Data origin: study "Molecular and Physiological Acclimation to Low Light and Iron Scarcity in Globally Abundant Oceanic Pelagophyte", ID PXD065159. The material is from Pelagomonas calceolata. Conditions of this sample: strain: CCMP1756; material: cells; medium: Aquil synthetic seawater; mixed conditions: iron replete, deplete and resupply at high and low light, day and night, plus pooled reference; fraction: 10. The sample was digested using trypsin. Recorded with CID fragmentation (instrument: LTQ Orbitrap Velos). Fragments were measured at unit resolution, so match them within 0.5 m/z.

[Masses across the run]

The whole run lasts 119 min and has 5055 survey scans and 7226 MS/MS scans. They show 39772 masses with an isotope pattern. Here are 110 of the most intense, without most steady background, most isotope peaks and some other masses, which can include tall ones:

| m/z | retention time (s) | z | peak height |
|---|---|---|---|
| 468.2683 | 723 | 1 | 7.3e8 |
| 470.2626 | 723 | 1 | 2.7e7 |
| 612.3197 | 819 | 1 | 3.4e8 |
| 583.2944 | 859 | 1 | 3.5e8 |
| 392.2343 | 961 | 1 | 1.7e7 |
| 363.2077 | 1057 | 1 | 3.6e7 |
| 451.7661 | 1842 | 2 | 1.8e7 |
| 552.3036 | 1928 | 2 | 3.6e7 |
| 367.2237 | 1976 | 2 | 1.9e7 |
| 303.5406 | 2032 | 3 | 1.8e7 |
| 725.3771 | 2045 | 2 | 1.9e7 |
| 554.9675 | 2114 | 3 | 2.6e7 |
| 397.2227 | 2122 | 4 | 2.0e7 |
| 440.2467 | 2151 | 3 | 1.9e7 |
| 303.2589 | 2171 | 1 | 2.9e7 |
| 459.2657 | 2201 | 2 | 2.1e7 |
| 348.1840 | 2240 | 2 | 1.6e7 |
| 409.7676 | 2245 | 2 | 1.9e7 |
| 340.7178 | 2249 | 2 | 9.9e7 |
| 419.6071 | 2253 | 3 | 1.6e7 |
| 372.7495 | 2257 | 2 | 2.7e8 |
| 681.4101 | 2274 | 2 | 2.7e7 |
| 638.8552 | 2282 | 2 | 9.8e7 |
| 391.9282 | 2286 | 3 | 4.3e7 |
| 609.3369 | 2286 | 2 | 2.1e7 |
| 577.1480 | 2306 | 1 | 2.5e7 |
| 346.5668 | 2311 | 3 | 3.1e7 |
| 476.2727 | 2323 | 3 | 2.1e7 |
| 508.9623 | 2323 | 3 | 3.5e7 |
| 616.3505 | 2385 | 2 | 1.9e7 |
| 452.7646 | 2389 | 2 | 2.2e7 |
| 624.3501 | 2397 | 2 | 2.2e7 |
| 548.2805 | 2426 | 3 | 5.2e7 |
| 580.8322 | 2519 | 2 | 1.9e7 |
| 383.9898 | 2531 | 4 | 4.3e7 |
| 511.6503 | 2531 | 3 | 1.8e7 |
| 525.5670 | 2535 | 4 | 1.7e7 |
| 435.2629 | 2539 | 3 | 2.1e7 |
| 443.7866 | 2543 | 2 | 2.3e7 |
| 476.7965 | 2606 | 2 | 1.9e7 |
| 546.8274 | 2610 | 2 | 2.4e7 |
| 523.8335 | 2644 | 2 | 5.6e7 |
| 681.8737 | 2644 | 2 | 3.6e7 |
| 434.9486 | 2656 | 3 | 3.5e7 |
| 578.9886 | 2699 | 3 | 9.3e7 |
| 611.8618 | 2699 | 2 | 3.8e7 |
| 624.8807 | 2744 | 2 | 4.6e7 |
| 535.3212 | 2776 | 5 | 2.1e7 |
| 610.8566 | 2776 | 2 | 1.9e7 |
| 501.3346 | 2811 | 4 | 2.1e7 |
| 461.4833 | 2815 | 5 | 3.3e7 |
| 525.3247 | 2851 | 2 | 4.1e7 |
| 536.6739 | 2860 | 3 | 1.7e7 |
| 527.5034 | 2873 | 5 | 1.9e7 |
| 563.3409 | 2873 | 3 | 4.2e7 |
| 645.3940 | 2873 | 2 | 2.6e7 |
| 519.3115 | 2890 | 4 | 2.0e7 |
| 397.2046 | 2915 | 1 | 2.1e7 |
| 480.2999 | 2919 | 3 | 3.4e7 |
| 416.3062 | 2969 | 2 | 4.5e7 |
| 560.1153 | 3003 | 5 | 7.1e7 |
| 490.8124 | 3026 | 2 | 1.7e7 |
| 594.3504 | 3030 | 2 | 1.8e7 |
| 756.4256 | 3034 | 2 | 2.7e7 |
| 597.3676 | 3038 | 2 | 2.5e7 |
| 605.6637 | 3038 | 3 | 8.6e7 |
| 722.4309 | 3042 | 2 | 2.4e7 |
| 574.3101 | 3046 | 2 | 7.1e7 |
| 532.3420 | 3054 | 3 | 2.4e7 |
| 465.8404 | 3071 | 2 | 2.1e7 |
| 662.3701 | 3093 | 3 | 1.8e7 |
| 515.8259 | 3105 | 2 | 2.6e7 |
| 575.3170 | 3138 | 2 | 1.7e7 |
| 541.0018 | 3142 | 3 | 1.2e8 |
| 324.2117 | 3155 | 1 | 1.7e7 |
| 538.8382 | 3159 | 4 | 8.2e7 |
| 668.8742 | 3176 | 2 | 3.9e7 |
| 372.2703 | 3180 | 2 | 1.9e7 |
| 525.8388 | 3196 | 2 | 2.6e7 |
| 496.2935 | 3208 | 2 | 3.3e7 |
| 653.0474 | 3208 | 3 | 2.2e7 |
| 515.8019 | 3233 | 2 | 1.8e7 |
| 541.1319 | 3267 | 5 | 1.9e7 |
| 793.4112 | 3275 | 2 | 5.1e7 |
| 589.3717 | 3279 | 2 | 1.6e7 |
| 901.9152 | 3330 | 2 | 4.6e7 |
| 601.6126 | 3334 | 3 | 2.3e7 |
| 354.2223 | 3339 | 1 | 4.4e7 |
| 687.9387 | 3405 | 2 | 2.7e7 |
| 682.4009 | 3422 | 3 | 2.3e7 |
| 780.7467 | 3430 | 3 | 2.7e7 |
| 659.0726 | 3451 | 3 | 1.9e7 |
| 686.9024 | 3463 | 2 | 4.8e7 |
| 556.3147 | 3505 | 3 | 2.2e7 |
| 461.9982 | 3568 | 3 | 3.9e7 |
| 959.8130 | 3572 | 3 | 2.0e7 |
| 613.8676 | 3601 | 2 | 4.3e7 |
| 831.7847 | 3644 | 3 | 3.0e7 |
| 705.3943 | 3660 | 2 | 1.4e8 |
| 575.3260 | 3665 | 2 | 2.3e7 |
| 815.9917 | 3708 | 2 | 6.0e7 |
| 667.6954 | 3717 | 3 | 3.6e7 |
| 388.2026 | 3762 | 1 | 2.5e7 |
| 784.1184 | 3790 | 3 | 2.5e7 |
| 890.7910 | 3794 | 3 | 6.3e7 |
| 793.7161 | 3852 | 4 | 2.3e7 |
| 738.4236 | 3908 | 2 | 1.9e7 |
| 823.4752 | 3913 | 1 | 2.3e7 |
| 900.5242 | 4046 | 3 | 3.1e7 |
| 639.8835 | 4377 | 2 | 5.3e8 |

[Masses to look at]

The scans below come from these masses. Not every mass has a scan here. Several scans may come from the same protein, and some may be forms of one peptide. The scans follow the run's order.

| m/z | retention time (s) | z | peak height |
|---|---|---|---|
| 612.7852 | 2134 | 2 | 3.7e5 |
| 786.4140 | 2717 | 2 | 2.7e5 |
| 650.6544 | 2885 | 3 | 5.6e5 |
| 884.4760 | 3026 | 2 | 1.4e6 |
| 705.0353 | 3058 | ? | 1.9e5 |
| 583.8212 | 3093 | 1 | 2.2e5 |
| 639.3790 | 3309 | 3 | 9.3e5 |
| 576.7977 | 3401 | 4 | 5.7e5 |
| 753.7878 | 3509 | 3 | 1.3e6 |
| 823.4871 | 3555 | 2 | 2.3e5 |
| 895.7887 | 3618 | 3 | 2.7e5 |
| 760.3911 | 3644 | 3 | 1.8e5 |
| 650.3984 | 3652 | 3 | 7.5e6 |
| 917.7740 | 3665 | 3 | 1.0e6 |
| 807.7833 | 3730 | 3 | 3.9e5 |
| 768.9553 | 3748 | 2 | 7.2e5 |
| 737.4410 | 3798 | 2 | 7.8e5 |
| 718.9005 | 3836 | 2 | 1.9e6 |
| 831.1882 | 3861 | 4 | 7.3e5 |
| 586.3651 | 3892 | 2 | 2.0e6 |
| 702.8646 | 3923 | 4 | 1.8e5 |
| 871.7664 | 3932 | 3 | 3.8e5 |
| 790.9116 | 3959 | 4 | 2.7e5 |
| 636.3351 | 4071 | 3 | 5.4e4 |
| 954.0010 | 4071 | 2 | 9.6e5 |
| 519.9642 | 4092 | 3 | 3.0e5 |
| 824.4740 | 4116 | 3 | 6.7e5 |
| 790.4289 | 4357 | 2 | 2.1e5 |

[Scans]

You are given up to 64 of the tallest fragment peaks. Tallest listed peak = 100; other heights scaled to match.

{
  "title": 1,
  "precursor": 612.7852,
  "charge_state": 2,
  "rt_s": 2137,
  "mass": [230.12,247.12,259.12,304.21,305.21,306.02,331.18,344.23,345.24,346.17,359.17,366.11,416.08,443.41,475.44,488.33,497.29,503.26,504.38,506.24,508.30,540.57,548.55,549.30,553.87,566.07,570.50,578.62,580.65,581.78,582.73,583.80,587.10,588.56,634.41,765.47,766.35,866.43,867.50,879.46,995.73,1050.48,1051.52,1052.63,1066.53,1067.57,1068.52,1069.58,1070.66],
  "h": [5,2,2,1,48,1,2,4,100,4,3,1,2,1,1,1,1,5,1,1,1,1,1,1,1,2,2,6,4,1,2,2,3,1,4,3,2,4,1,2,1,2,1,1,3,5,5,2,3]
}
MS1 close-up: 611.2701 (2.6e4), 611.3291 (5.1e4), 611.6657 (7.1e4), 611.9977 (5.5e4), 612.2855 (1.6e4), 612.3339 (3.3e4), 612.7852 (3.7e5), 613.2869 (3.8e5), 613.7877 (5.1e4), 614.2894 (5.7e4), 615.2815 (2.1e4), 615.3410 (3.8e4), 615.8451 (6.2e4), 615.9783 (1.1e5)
Labelled peaks: y8 866.43, b1 359.17, b3 503.26, b4 634.41, b5 765.47, b6 879.46, b8 1050.48, b3 13C 504.38, b5 13C 766.35, y8 13C 867.50, b8 13C 1051.52
Peptide: (tmt)-EGSMMNNGR
Confidence in the match: good
Source protein: PARP (PCAL00307_LOCUS15734, A0A7S4A0X3)

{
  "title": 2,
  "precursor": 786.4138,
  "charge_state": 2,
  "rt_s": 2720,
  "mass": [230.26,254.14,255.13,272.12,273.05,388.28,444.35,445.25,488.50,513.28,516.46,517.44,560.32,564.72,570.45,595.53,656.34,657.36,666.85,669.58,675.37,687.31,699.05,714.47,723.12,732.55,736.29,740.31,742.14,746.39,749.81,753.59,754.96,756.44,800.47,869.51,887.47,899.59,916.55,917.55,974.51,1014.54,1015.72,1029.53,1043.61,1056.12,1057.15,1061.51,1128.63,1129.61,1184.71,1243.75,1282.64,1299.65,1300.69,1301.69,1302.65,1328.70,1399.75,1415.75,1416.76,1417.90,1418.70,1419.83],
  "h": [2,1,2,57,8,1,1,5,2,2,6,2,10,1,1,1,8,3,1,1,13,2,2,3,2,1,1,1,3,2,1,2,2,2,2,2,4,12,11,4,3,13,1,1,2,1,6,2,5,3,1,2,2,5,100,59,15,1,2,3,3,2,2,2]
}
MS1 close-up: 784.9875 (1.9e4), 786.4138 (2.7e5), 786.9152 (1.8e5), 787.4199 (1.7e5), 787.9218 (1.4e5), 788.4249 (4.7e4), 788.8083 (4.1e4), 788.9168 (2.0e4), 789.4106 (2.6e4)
Labelled peaks: y2 272.12, y6 656.34, b3 445.25, b4 516.46, b6 714.47, b8 916.55, b10 1128.63, b12 1300.69, y7-H2O 753.59, a4 488.50, b4 13C 517.44, y6 13C 657.36, b8 13C 917.55, b10 13C 1129.61, b12 13C 1301.69
Peptide: (tmt)-SAGAPTSDLVGDPR
Confidence in the match: firm
Source protein: PARP (PCAL00307_LOCUS15734, A0A7S4A0X3)

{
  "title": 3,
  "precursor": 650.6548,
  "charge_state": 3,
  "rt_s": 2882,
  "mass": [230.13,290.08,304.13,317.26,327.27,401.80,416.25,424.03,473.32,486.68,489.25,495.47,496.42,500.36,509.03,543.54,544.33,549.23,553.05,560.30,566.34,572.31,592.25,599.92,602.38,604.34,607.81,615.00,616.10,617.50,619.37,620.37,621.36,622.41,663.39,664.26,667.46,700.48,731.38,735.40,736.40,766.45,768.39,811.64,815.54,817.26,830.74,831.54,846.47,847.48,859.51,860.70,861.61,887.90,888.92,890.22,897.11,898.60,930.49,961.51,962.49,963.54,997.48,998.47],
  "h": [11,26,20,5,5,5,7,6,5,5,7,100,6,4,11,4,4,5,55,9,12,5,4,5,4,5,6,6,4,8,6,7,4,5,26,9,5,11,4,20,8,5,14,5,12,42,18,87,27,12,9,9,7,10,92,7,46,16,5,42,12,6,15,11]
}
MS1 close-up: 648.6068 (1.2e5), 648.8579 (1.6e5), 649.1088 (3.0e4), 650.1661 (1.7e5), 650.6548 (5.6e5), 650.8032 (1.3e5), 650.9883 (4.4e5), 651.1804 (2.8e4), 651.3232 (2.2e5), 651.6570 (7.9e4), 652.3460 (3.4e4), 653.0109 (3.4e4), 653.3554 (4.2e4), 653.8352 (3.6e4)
Labelled peaks: y2 290.08, y4 566.34, y5 663.39, y8 2+ 495.47, y9 2+ 553.05, y12 2+ 667.46, y16 2+ 817.26, b1 317.26, b2 416.25, b3 473.32, b4 560.30, b5 617.50, b7 731.38, b8 846.47, b9 961.51, b14 2+ 766.45, b16 2+ 888.92, y7-NH3 859.51, y5 13C 664.26, b8 13C 847.48, b9 13C 962.49
Peptide: (tmt)-SVGSGGGDDLGRPFEDR
Confidence in the match: firm
Source protein: PARP (PCAL00307_LOCUS15734, A0A7S4A0X3)

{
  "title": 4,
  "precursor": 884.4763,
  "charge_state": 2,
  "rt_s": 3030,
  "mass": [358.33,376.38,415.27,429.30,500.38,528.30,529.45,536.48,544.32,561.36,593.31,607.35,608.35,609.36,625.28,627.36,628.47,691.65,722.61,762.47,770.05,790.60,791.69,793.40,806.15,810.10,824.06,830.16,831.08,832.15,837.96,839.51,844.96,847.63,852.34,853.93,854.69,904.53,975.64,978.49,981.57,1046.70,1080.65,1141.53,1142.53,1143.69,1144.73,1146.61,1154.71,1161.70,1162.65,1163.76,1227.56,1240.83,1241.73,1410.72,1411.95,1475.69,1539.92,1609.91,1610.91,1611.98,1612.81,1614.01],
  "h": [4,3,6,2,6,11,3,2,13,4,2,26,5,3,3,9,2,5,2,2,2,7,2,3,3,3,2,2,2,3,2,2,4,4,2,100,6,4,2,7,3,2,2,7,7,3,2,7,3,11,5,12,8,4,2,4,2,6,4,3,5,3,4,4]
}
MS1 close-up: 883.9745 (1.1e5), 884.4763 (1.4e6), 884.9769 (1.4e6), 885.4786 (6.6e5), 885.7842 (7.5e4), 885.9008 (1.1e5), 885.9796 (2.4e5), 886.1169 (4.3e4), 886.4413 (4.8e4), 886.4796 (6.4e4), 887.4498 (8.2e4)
Labelled peaks: y1 376.38, y3 607.35, y5 793.40, y7 978.49, y8 1141.53, y11 1410.72, b2 415.27, b3 528.30, b4 627.36, b5 790.60, b6 904.53, b7 975.64, b8 1046.70, b9 1161.70, a3 500.38, a5 762.47, b3 13C 529.45, y3 13C 608.35, b4 13C 628.47, b5 13C 791.69, b9 13C 1162.65
Peptide: (tmt)-QGLVYNAADAC(cam)K(tmt)
Confidence in the match: firm
Source protein: Nucleoside-diphosphate kinase (PCAL00307_LOCUS11872, A0A6S8V2N3)

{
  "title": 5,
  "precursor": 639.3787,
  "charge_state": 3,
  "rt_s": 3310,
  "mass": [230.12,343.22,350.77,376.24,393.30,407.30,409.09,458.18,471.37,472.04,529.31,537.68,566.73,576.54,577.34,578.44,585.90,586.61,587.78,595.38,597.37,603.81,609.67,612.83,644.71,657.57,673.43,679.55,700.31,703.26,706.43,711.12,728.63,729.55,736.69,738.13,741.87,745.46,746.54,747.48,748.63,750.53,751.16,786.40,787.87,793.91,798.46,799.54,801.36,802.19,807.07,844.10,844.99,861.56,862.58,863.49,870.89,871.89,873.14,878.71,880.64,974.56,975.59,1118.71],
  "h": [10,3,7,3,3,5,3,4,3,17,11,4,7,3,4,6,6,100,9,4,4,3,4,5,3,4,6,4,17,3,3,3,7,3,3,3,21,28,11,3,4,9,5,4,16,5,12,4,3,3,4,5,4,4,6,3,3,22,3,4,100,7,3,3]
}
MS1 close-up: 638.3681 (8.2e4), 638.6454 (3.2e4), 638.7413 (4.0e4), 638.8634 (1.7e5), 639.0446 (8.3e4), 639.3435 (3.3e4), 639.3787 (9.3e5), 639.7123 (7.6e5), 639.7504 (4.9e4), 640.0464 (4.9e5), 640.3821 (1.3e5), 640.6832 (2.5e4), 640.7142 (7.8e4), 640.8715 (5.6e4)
Labelled peaks: y6 745.46, y8 974.56, y11 2+ 787.87, b1 343.22, b4 2+ 472.04, b5 2+ 529.31, b6 2+ 586.61, b9 2+ 750.53, b10 2+ 807.07, b11 2+ 871.89, b8 2+ or b2 700.31, b9-H2O 2+ or b9-NH3 2+ 741.87, b10-NH3 2+ or b10-H2O 2+ 798.46, y6 13C 746.54, y8 13C 975.59
Peptide: (tmt)-IK(tmt)LENDVQTLER
Confidence in the match: good
Source protein: Dynein regulatory complex protein 1 (PECAL_5P11490, A0A8J2X138)

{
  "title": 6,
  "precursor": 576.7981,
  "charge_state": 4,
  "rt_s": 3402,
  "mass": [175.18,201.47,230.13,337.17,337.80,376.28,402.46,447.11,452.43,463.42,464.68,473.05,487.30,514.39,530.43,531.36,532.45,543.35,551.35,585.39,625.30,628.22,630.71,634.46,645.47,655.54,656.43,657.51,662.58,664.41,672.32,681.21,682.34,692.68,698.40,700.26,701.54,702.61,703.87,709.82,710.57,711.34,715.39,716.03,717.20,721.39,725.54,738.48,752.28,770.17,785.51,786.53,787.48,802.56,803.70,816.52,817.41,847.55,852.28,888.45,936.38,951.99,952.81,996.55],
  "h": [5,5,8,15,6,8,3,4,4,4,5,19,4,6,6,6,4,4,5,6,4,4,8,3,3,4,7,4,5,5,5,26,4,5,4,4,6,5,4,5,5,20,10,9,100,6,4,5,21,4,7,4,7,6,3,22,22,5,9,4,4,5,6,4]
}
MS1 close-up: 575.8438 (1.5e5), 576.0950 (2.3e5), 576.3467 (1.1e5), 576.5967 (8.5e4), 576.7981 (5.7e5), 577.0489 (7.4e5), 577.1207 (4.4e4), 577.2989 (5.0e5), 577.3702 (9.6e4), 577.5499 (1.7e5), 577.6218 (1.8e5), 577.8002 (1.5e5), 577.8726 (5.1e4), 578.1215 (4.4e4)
Labelled peaks: y1 175.18, y4 531.36, y6 2+ 337.17, y7 802.56, y9 2+ 473.05, b2 487.30, b4 645.47, b6 847.55, b10 2+ 681.21, b12 2+ 752.28, b13 2+ 816.52, b14 2+ 852.28, b5-H2O 698.40, y7 13C 803.70
Peptide: (tmt)-WAASAMLREDAAEAAEARR
Confidence in the match: firm
Source protein: RIIa domain-containing protein (PECAL_2P18280, A0A8J2SF79)

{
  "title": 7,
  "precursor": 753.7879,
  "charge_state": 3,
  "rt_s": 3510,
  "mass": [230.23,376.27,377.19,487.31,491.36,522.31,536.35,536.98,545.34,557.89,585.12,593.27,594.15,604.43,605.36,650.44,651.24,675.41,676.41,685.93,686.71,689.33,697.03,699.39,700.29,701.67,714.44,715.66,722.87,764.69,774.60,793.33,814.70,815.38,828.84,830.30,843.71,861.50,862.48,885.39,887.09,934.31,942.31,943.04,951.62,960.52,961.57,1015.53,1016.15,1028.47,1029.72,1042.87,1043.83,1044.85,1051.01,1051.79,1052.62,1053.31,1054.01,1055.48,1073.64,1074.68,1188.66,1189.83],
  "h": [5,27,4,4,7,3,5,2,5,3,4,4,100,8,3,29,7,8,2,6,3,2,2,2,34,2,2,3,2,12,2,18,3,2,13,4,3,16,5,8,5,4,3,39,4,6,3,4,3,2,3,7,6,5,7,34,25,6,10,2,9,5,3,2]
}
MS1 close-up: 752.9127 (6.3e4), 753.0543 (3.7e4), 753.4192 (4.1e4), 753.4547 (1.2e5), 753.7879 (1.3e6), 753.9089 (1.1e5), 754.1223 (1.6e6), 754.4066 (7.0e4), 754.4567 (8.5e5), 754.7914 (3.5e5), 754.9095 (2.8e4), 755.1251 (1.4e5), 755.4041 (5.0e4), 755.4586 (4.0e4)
Labelled peaks: y1 376.27, y2 491.36, y3 604.43, y4 675.41, y6 861.50, y7 960.52, y8 1073.64, y9 1188.66, y12 2+ 887.09, b2 487.31, b5 2+ 536.35, b6 2+ 594.15, b7 2+ 650.44, b8 2+ 700.29, b10 2+ 793.33, b11 2+ 828.84, b13 2+ 943.04, b9 2+ or y10-H2O 2+ 764.69, y1 13C 377.19, y3 13C 605.36, y4 13C 676.41, y6 13C 862.48, y7 13C 961.57, y8 13C 1074.68, y9 13C 1189.83
Peptide: (ac)-SK(tmt)LNK(tmt)DLVEGAIDK(tmt)
Confidence in the match: firm
Source protein: Ribosomal protein (PCAL00307_LOCUS3326, A0A7S4E450)

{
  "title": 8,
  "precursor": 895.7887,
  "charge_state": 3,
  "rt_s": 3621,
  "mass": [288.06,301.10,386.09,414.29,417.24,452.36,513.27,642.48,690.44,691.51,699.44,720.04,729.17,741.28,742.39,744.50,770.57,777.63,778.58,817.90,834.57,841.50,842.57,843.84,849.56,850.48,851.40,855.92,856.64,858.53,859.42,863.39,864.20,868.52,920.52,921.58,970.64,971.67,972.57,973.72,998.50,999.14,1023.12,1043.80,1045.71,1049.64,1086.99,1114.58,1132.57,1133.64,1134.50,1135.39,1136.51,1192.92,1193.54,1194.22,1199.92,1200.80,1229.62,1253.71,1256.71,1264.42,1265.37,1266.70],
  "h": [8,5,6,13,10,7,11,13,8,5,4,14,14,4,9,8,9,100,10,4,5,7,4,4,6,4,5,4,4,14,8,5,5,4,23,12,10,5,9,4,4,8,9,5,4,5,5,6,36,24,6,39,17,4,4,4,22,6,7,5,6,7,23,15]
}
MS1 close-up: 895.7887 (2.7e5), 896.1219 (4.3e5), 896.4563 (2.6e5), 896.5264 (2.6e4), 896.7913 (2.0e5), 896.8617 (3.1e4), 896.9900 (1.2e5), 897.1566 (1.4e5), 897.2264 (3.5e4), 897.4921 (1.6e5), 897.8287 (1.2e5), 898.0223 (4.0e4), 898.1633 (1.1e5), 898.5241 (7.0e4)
Labelled peaks: y2 288.06, y3 417.24, y6 690.44, y8 920.52, y10 1132.57, y15 2+ 858.53, y20 2+ 1086.99, b2 414.29, b3 513.27, b4 642.48, b5 699.44, b6 770.57, b7 841.50, b8 970.64, b12 2+ 720.04, b13 2+ 777.63, b17 2+ 998.50, b20 2+ 1135.39, b21 2+ 1199.92, y10-H2O 1114.58, y11-H2O 1229.62, b7 13C 842.57, y8 13C 921.58, b8 13C 971.67, y10 13C 1133.64
Peptide: (tmt)-ALVEGAAEQALRDPDTEASDELR
Confidence in the match: firm
Source protein: Uncharacterized protein (PECAL_3P22690, A0A8J2WKZ9)

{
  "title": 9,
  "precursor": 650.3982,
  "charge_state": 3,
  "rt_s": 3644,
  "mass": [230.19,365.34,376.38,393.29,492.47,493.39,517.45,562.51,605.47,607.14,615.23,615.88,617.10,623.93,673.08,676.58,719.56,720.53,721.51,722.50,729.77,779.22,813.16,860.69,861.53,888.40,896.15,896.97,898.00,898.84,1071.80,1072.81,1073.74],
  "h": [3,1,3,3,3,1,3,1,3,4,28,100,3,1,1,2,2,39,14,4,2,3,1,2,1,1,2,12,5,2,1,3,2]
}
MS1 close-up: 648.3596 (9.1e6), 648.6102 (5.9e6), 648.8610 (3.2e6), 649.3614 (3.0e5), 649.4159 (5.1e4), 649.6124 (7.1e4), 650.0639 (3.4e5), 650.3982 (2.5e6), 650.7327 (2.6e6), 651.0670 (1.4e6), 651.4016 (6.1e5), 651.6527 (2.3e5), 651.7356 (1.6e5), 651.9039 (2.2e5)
Labelled peaks: y1 376.38, y4 2+ 517.45, y6 2+ 615.88, b1 393.29, b2 492.47, b3 605.47, b4 720.53, b2 13C 493.39, b4 13C 721.51
Peptide: (tmt)-YVLDPVK(tmt)NWK(tmt)
Confidence in the match: firm
Source protein: Uncharacterized protein (PCAL00307_LOCUS15311, A0A7S4A0Z6)

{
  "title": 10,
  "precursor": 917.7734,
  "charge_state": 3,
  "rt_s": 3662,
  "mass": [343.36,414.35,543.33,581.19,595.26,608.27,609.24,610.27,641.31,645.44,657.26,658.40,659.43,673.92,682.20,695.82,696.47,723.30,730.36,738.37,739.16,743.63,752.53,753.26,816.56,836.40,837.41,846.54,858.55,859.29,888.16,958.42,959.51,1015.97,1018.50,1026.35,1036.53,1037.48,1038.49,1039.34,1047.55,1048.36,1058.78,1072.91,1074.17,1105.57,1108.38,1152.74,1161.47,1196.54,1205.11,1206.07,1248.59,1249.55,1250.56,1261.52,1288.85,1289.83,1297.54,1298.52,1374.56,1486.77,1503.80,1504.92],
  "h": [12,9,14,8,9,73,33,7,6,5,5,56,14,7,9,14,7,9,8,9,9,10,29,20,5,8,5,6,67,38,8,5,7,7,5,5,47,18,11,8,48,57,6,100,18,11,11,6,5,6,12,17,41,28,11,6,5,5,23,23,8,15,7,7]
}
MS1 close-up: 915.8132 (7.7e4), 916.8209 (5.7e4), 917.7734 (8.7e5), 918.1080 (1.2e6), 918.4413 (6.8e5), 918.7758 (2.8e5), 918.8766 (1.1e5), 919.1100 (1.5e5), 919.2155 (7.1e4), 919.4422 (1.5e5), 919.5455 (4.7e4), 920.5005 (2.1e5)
Labelled peaks: y5 608.27, y6 723.30, y7 836.40, y9 1036.53, y11 1248.59, y19 2+ 1047.55, y22 2+ 1205.11, b1 343.36, b2 414.35, b3 543.33, b4 658.40, b6 816.56, b9 2+ 595.26, b10 1289.83, b10 2+ 645.44, b11 2+ 695.82, b12 1503.80, b12 2+ 752.53, b14 2+ 858.55, b16 2+ 958.42, b18 2+ 1072.91, b19 2+ 1108.38, y9-H2O 1018.50, y17-H2O 2+ 959.51, b12-NH3 1486.77, b12-H2O 2+ 743.63, y5 13C 609.24, b4 13C 659.43, y7 13C 837.41, y9 13C 1037.48, y11 13C 1249.55, b12 13C 1504.92
Peptide: (tmt)-IAEDGTRSETTLPDEALDAMC(cam)AR
Confidence in the match: firm
Source protein: Proteasome subunit alpha type (PECAL_4P27230, A0A8J2WPP2)

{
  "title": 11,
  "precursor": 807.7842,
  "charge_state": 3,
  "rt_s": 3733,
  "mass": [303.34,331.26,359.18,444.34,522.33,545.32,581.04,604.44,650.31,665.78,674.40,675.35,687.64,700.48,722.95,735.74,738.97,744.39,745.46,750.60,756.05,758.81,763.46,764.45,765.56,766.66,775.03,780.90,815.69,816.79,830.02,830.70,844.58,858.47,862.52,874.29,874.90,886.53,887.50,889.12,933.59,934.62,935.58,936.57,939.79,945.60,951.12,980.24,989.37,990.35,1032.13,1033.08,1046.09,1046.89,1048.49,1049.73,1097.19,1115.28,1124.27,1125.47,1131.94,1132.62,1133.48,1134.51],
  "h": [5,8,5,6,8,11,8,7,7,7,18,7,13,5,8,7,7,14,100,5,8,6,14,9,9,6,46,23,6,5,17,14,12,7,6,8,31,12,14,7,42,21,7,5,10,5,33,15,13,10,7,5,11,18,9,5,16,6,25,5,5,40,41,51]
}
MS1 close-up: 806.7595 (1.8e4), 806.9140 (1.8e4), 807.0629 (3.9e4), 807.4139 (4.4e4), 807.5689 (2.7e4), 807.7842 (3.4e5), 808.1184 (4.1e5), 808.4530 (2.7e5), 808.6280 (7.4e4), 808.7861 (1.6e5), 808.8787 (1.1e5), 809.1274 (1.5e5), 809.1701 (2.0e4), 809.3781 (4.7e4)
Labelled peaks: y3 359.18, y4 522.33, y5 650.31, y6 763.46, y7 862.52, y8 933.59, y9 1048.49, y11 2+ 738.97, y14 2+ 874.90, y16 2+ 989.37, y17 2+ 1046.09, b1 331.26, b2 444.34, b3 545.32, b4 674.40, b5 745.46, b7 945.60, b9 2+ 687.64, b11 2+ 780.90, b13 2+ 886.53, b15 2+ 1032.13, b17 2+ 1124.27, y7-H2O 844.58, y12-H2O 2+ 765.56, b17-H2O 2+ 1115.28, a1 303.34, b12 2+ or y13-H2O 2+ 830.02, b4 13C 675.35, y6 13C 764.45, y8 13C 934.62
Peptide: (tmt)-TLTEAEAAK(tmt)DAVLQYPSR
Confidence in the match: firm
Source protein: RIIa domain-containing protein (PECAL_2P18280, A0A8J2SF79)

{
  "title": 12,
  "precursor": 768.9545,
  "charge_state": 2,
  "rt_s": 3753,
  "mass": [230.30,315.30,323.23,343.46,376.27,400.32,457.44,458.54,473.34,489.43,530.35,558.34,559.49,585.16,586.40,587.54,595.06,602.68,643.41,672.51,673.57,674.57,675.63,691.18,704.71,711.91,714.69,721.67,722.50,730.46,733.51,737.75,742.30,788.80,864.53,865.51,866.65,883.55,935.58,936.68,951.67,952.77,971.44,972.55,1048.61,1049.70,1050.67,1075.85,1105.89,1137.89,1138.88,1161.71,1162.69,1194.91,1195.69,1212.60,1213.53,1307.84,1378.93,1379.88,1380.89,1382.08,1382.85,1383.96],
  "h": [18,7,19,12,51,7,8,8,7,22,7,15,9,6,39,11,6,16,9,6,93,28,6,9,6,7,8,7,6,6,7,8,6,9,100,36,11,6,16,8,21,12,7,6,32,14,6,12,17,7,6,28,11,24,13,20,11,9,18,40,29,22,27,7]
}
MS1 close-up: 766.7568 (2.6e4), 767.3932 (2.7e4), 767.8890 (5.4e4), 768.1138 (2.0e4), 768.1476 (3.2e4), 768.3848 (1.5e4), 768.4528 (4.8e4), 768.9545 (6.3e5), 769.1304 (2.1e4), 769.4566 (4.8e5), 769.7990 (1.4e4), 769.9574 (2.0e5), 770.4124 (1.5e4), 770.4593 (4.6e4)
Labelled peaks: y1 376.27, y2 489.43, y3 602.68, y4 673.57, y6 951.67, b1 343.46, b2 400.32, b3 457.44, b4 586.40, b6 864.53, b7 935.58, b8 1048.61, b9 1161.71, a1 315.30, a4 558.34, b4 13C 587.54, y4 13C 674.57, b6 13C 865.51, b7 13C 936.68, y6 13C 952.77, b8 13C 1049.70, b9 13C 1162.69
Peptide: (tmt)-LGGEYDALIK(tmt)
Confidence in the match: firm
Source protein: Uncharacterized protein (PECAL_3P16590, A0A8J2WWW1)

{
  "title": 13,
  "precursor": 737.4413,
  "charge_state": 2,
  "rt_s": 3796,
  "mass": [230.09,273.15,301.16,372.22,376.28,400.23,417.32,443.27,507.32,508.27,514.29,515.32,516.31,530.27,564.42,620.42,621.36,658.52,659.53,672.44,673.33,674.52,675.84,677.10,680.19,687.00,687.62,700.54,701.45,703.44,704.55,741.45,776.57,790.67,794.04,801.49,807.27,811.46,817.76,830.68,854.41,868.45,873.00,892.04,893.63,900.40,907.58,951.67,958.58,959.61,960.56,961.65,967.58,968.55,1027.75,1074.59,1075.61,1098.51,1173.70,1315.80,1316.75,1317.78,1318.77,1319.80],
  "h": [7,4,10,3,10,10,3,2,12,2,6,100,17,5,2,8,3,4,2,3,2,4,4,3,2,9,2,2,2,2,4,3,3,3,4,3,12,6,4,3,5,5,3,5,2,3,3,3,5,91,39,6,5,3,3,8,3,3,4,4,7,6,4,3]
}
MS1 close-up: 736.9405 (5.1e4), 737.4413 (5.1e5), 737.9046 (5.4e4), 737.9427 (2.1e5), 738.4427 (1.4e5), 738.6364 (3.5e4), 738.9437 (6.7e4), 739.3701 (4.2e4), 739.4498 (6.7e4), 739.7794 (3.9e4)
Labelled peaks: y1 376.28, y2 507.32, y3 620.42, y6 959.61, y7 1074.59, y8 1173.70, b1 301.16, b2 400.23, b3 515.32, b5 741.45, b6 854.41, b7 967.58, b8 1098.51, a1 273.15, a2 372.22, y2 13C 508.27, b3 13C 516.31, y3 13C 621.36, y6 13C 960.56, b7 13C 968.55, y7 13C 1075.61
Peptide: (tmt)-AVDPELLMK(tmt)
Confidence in the match: firm
Source protein: AAA+ ATPase domain-containing protein (PECAL_5P22770, A0A8J2SYS2)

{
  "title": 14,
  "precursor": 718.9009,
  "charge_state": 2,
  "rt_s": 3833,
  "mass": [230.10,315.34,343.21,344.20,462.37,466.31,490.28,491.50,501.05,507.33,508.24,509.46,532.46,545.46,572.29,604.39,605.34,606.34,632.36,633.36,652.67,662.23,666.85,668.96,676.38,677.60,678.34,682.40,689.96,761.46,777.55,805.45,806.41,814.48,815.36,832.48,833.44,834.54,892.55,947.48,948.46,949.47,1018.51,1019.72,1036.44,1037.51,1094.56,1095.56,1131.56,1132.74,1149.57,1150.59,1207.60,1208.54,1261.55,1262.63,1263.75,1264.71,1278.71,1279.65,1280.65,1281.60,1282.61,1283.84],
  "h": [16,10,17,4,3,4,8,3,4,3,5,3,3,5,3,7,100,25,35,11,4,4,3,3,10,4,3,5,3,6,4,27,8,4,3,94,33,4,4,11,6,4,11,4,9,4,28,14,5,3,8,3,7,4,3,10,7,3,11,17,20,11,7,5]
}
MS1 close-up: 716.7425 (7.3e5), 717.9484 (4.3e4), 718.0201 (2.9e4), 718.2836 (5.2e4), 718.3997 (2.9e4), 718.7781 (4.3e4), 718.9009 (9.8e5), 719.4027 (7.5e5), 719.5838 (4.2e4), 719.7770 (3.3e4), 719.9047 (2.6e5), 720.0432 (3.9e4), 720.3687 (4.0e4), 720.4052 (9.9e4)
Labelled peaks: y5 545.46, y6 632.36, y7 761.46, y8 832.48, y9 947.48, y10 1094.56, b1 343.21, b2 490.28, b3 605.34, b4 676.38, b5 805.45, b6 892.55, b7 949.47, b8 1036.44, b9 1149.57, b10 1262.63, y8-H2O 814.48, b8-H2O 1018.51, b9-H2O 1131.56, a1 315.34, a2 462.37, b3 13C 606.34, y6 13C 633.36, b5 13C 806.41, y8 13C 833.44, y9 13C 948.46, b8 13C 1037.51, y10 13C 1095.56, b9-H2O 13C 1132.74, b9 13C 1150.59, b10 13C 1263.75
Peptide: (tmt)-LFDAESGSLIR
Confidence in the match: firm
Source protein: PFU domain-containing protein (PCAL00307_LOCUS19786, A0A7S4A5N3)

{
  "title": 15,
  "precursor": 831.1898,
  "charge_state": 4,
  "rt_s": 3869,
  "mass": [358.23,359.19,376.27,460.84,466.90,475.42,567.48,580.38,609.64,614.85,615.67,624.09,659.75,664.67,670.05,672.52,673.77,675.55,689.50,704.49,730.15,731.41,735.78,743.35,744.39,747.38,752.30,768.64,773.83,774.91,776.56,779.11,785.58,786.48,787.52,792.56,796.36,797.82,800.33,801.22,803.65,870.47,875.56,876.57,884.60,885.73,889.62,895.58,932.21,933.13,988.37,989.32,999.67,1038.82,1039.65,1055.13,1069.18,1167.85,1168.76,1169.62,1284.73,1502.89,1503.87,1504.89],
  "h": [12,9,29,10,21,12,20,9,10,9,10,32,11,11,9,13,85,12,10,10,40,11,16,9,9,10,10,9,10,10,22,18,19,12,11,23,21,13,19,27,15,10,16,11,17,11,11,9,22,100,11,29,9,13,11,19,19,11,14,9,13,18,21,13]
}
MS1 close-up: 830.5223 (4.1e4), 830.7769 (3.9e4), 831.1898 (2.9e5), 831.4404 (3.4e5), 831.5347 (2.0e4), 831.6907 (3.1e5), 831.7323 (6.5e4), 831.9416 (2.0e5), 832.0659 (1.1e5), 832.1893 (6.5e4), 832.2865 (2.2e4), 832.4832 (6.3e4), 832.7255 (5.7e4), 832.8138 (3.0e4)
Labelled peaks: y4 704.49, y6 2+ 460.84, y10 2+ 670.05, y16 2+ 989.32, y17 2+ 1038.82, b7 2+ 466.90, b9 2+ 567.48, b10 2+ 624.09, b11 2+ 673.77, b12 2+ 730.15, b15 2+ 870.47, b5-NH3 743.35, b6-NH3 800.33
Peptide: (tmt)-ARTDSGDNSLVIPLAIMTSDDTDAK(tmt)TR
Confidence in the match: good
Source protein: UTP-monosaccharide-1-phosphate uridylyltransferase (PCAL00307_LOCUS7142, A0A7S4E5G9)

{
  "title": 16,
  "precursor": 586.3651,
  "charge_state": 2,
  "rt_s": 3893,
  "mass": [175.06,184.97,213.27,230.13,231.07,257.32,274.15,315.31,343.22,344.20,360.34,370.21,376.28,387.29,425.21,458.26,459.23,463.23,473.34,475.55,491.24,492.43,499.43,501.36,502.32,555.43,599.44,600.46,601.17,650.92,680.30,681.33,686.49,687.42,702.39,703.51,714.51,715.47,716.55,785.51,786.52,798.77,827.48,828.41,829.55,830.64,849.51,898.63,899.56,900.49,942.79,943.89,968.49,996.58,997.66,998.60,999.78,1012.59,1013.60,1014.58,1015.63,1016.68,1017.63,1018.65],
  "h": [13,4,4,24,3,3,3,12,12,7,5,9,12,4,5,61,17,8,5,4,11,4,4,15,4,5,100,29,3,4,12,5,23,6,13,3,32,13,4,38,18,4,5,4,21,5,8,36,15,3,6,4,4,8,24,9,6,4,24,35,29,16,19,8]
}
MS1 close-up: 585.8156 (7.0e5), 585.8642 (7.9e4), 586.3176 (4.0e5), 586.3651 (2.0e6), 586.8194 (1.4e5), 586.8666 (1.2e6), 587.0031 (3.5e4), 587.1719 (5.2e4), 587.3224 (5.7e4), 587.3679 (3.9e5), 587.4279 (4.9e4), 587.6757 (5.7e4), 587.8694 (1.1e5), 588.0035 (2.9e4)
Labelled peaks: y1 175.06, y2 274.15, y3 387.29, y5 599.44, y6 714.51, y7 829.55, b1 343.22, b2 458.26, b4 686.49, b5 785.51, b6 898.63, b7 997.66, y3-NH3 370.21, b3-H2O 555.43, a1 315.31, b2 13C 459.23, y5 13C 600.46, b4 13C 687.42, y6 13C 715.47, b5 13C 786.52, y7 13C 830.64, b6 13C 899.56, b7 13C 998.60
Peptide: (tmt)-IDDLVLVR
Confidence in the match: firm
Source protein: T-complex protein 1 subunit delta (PCAL00307_LOCUS7151, A0A6S8TDR9)

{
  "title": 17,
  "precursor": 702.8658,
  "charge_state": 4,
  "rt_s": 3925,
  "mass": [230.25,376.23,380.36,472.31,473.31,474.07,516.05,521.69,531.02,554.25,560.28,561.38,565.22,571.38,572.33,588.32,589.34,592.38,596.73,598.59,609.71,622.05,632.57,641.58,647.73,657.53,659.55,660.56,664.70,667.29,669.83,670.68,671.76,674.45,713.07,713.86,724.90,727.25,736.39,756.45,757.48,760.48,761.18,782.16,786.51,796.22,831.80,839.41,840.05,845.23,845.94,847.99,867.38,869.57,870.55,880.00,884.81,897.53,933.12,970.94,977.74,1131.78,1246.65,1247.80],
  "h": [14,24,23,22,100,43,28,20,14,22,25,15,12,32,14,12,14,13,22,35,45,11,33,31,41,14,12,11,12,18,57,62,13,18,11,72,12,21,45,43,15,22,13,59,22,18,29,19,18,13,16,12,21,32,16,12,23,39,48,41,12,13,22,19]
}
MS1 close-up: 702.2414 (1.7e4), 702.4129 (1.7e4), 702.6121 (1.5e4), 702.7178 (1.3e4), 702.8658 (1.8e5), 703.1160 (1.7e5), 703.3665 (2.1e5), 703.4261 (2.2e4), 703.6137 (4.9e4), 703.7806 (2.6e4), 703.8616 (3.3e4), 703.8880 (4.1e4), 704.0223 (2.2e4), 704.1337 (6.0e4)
Labelled peaks: y4 2+ 380.36, y6 2+ 473.31, y7 2+ 531.02, y9 2+ 669.83, y10 2+ 713.86, y11 2+ 782.16, y12 2+ 839.41, y12 3+ 560.28, y13 3+ 598.59, y14 2+ 970.94, y14 3+ 647.73, b2 472.31, b3 571.38, b5 756.45, b6 869.57, b8 1131.78, b9 1246.65, b3 13C 572.33, b5 13C 757.48, b6 13C 870.55, b9 13C 1247.80
Peptide: (tmt)-ELVQGLFDDHSFMDGENIK(tmt)R
Confidence in the match: firm
Source protein: Endoplasmic reticulum oxidoreductin 1 (PCAL00307_LOCUS2498, A0A7S3ZLW1)

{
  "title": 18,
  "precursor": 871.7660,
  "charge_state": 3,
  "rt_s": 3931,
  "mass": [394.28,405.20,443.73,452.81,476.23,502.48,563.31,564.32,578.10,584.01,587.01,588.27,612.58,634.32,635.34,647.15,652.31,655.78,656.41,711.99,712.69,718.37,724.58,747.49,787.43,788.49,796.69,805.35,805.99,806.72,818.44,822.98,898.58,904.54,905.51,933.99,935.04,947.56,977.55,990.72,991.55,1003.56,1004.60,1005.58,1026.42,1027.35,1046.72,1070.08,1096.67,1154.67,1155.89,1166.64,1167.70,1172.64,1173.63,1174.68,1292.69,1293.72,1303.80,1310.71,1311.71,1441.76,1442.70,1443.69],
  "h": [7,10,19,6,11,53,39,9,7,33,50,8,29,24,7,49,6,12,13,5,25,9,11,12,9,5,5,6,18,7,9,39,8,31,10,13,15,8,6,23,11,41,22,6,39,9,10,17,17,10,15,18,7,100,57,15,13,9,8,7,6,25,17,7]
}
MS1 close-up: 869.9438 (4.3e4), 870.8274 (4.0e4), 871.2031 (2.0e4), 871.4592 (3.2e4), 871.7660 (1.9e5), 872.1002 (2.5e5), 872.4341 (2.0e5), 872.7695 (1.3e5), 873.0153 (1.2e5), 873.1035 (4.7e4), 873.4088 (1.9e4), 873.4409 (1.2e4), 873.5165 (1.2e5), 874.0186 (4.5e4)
Labelled peaks: y3 405.20, y4 476.23, y5 563.31, y6 634.32, y7 747.49, y8 818.44, y9 947.56, y11 1172.64, y11 2+ 587.01, y12 1303.80, y12 2+ 652.31, y14 2+ 724.58, y15 2+ 805.99, b5 718.37, b6 805.35, b7 904.54, b7 2+ 452.81, b8 1003.56, b8 2+ 502.48, b9 1166.64, b9 2+ 584.01, b10 2+ 612.58, b11 1310.71, b11 2+ 655.78, b12 1441.76, b15 2+ 898.58, b16 2+ 933.99, b17 2+ 990.72, b18 2+ 1026.42, b21 2+ 1155.89, b6-H2O 787.43, b11-H2O 1292.69, b11-H2O 2+ 647.15, y5 13C 564.32, y6 13C 635.34, b6-H2O 13C 788.49, b7 13C 905.51, b8 13C 1004.60, b9 13C 1167.70, y11 13C 1173.63, b11-H2O 13C 1293.72, b11 13C 1311.71, b12 13C 1442.70
Peptide: (tmt)-AGC(cam)SLSVVYGSMPQEALASATER
Confidence in the match: firm
Source protein: coproporphyrinogen oxidase (PCAL00307_LOCUS2423, A0A6S8RE13)

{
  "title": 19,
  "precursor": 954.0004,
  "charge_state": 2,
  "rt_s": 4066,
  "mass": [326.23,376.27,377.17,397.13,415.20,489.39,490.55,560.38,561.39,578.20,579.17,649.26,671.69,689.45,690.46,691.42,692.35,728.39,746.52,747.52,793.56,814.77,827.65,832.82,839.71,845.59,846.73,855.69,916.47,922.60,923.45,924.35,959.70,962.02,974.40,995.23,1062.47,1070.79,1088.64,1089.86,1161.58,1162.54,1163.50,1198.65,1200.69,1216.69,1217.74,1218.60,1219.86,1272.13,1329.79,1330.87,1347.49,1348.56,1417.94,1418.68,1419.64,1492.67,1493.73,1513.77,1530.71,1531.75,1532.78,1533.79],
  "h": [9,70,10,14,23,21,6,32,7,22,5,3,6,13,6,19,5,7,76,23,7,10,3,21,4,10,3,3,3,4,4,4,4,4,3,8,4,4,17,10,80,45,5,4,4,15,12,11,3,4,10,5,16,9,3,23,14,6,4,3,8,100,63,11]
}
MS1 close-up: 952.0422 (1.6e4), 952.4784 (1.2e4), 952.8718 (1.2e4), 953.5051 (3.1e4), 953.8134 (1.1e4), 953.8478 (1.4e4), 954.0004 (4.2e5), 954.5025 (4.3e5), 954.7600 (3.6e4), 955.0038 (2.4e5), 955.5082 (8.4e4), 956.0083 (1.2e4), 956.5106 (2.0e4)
Labelled peaks: y1 376.27, y2 489.39, y3 560.38, y4 689.45, y5 746.52, y6 845.59, y7 959.70, y8 1088.64, y9 1216.69, y10 1329.79, b4 415.20, b5 578.20, b6 691.42, b9 1062.47, b10 1161.58, b11 1218.60, b12 1347.49, b13 1418.68, b14 1531.75, y5-H2O 728.39, y6-H2O 827.65, y9-H2O 1198.65, b3-H2O 326.23, b4-H2O 397.13, b11-H2O 1200.69, b14-H2O 1513.77, y1 13C 377.17, y2 13C 490.55, y3 13C 561.39, b5 13C 579.17, y4 13C 690.46, b6 13C 692.35, y5 13C 747.52, y6 13C 846.73, b10 13C 1162.54, y9 13C 1217.74, y10 13C 1330.87, b12 13C 1348.56, b13 13C 1419.64, b14 13C 1532.78
Peptide: (ac)-AETAYLQENVGEALK(tmt)
Confidence in the match: firm
Source protein: RIIa domain-containing protein (PECAL_2P18280, A0A8J2SF79)

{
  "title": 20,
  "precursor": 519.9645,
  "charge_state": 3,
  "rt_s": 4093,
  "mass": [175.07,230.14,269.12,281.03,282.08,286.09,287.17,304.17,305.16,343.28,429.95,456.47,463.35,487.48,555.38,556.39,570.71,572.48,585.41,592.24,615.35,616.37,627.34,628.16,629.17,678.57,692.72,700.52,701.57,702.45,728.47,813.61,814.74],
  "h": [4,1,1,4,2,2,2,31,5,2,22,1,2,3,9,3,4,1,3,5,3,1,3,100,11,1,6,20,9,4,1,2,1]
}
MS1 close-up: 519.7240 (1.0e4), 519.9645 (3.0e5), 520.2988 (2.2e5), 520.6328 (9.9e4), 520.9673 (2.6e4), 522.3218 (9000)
Labelled peaks: y1 175.07, y2 304.17, y7 2+ 429.95, y8 2+ 487.48, b1 343.28, b3 585.41, b4 700.52, b5 813.61, b9 2+ 628.16, y2-H2O 286.09, y5-NH3 615.35, y5-NH3 13C 616.37, b4 13C 701.57, b5 13C 814.74
Peptide: (tmt)-LLEDLLGRDER
Confidence in the match: firm
Source protein: Peptidase M16 N-terminal domain-containing protein (PECAL_6P19500, A0A8J2T2F5)

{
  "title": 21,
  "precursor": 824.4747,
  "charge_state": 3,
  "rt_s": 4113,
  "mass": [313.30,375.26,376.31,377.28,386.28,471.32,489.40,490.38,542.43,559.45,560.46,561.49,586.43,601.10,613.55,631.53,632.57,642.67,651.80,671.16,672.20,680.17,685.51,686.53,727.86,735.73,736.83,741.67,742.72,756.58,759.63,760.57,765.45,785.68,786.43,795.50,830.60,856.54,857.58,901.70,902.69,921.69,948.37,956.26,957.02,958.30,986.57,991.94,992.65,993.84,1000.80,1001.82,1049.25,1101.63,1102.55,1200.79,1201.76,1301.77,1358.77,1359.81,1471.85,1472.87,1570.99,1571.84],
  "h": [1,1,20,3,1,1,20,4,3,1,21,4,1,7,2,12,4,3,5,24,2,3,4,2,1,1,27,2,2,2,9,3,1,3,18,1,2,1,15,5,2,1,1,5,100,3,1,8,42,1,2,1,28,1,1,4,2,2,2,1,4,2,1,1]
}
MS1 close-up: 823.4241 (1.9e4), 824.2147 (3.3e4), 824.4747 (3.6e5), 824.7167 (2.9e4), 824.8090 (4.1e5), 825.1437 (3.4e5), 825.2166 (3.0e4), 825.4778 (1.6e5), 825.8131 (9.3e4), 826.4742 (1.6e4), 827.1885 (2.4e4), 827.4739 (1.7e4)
Labelled peaks: y1 376.31, y2 489.40, y3 560.46, y4 631.53, y5 759.63, y7 901.70, y8 1000.80, b5 685.51, b6 756.58, b9 1101.63, b10 1200.79, b10 2+ 601.10, b11 1301.77, b12 1358.77, b12 2+ 680.17, b13 1471.85, b13 2+ 736.83, b14 2+ 786.43, y3-H2O 542.43, b12-H2O 2+ 671.16, y1 13C 377.28, y2 13C 490.38, y3 13C 561.49, y4 13C 632.57, b5 13C 686.53, y5 13C 760.57, y7 13C 902.69, y8 13C 1001.82, b9 13C 1102.55, b10 13C 1201.76, b12 13C 1359.81, b13 13C 1472.87
Peptide: (tmt)-LATAVADDDVTGIVAAQAAIK(tmt)
Confidence in the match: firm
Source protein: Superoxide dismutase [Fe] (PECAL_2P03980, A0A8J2SGP3)

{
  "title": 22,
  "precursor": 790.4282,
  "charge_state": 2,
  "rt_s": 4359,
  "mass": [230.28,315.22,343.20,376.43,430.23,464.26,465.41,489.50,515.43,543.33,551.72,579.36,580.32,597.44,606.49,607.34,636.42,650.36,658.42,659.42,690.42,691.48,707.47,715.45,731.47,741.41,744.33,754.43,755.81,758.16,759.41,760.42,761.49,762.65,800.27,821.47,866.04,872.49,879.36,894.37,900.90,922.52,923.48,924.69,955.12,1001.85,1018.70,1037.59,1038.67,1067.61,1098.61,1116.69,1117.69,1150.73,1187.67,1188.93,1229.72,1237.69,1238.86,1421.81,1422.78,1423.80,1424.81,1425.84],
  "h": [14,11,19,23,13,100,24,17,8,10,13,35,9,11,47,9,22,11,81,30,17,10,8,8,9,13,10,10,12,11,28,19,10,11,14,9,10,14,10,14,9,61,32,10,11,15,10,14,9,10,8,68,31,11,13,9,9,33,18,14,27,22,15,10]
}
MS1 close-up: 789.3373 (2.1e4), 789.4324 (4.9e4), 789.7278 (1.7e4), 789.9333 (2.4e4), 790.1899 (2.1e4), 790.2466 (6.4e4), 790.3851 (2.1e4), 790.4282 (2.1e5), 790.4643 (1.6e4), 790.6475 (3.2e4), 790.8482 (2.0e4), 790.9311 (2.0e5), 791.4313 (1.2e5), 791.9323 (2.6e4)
Labelled peaks: y4 464.26, y5 579.36, y7 821.47, y8 922.52, y9 1037.59, y10 1150.73, y11 1237.69, b1 343.20, b2 430.23, b3 543.33, b4 658.42, b5 759.41, b6 872.49, b8 1116.69, b9 1187.67, b5-H2O 741.41, b8-H2O 1098.61, a1 315.22, a3 515.43, a5 731.47, y4 13C 465.41, y5 13C 580.32, b4 13C 659.42, y8 13C 923.48, y9 13C 1038.67, b8 13C 1117.69, y11 13C 1238.86
Peptide: (tmt)-LSLDTLEDAFAR
Confidence in the match: firm
Source protein: Protein kinase domain-containing protein (PECAL_3P11760, A0A8J2WXB5)

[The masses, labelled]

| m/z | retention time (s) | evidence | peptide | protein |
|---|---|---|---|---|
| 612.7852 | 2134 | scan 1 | (tmt)-EGSMMNNGR | PARP (A0A7S4A0X3) |
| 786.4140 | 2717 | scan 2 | (tmt)-SAGAPTSDLVGDPR | PARP (A0A7S4A0X3) |
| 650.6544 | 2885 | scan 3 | (tmt)-SVGSGGGDDLGRPFEDR | PARP (A0A7S4A0X3) |
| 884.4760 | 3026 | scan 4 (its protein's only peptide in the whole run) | (tmt)-QGLVYNAADAC(cam)K(tmt) | Nucleoside-diphosphate kinase (A0A6S8V2N3) (rests on one peptide) |
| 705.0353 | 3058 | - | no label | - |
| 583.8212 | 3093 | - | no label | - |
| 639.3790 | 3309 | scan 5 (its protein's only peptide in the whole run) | (tmt)-IK(tmt)LENDVQTLER | Dynein regulatory complex protein 1 (A0A8J2X138) (rests on one peptide) |
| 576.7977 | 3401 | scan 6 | (tmt)-WAASAMLREDAAEAAEARR | RIIa domain-containing protein (A0A8J2SF79) |
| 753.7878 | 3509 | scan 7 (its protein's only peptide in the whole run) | (ac)-SK(tmt)LNK(tmt)DLVEGAIDK(tmt) | Ribosomal protein (A0A7S4E450) (rests on one peptide) |
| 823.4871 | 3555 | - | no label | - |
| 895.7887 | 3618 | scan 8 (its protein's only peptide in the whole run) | (tmt)-ALVEGAAEQALRDPDTEASDELR | Uncharacterized protein (A0A8J2WKZ9) (rests on one peptide) |
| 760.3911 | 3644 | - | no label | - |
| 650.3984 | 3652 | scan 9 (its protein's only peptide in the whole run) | (tmt)-YVLDPVK(tmt)NWK(tmt) | Uncharacterized protein (A0A7S4A0Z6) (rests on one peptide) |
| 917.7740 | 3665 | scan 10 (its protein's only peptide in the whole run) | (tmt)-IAEDGTRSETTLPDEALDAMC(cam)AR | Proteasome subunit alpha type (A0A8J2WPP2) (rests on one peptide) |
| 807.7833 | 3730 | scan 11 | (tmt)-TLTEAEAAK(tmt)DAVLQYPSR | RIIa domain-containing protein (A0A8J2SF79) |
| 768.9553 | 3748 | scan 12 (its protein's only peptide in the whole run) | (tmt)-LGGEYDALIK(tmt) | Uncharacterized protein (A0A8J2WWW1) (rests on one peptide) |
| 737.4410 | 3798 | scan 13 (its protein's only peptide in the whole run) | (tmt)-AVDPELLMK(tmt) | AAA+ ATPase domain-containing protein (A0A8J2SYS2) (rests on one peptide) |
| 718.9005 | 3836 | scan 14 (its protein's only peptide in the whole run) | (tmt)-LFDAESGSLIR | PFU domain-containing protein (A0A7S4A5N3) (rests on one peptide) |
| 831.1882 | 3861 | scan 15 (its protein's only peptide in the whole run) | (tmt)-ARTDSGDNSLVIPLAIMTSDDTDAK(tmt)TR | UTP-monosaccharide-1-phosphate uridylyltransferase (A0A7S4E5G9) (rests on one peptide) |
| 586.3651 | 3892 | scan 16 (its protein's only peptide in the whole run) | (tmt)-IDDLVLVR | T-complex protein 1 subunit delta (A0A6S8TDR9) (rests on one peptide) |
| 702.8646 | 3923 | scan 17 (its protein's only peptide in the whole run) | (tmt)-ELVQGLFDDHSFMDGENIK(tmt)R | Endoplasmic reticulum oxidoreductin 1 (A0A7S3ZLW1) (rests on one peptide) |
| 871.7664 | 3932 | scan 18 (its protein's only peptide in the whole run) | (tmt)-AGC(cam)SLSVVYGSMPQEALASATER | coproporphyrinogen oxidase (A0A6S8RE13) (rests on one peptide) |
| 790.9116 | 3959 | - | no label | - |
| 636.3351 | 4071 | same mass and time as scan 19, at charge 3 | (ac)-AETAYLQENVGEALK(tmt) | RIIa domain-containing protein (A0A8J2SF79) |
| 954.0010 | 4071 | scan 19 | (ac)-AETAYLQENVGEALK(tmt) | RIIa domain-containing protein (A0A8J2SF79) |
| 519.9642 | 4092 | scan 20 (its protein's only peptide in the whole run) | (tmt)-LLEDLLGRDER | Peptidase M16 N-terminal domain-containing protein (A0A8J2T2F5) (rests on one peptide) |
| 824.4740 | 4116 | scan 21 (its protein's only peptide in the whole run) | (tmt)-LATAVADDDVTGIVAAQAAIK(tmt) | Superoxide dismutase [Fe] (A0A8J2SGP3) (rests on one peptide) |
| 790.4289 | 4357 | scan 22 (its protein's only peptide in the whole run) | (tmt)-LSLDTLEDAFAR | Protein kinase domain-containing protein (A0A8J2WXB5) (rests on one peptide) |

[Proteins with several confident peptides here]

- Scans 1, 2 and 3: 3 peptides of PARP (PCAL00307_LOCUS15734, A0A7S4A0X3). These scans cover residues 30-38, 1271-1287 and 1477-1490 of its 2370 residues.
- Scans 6, 11 and 19: 3 peptides of RIIa domain-containing protein (PECAL_2P18280, A0A8J2SF79). These scans cover residues 2-16, 258-275 and 398-416 of its 614 residues.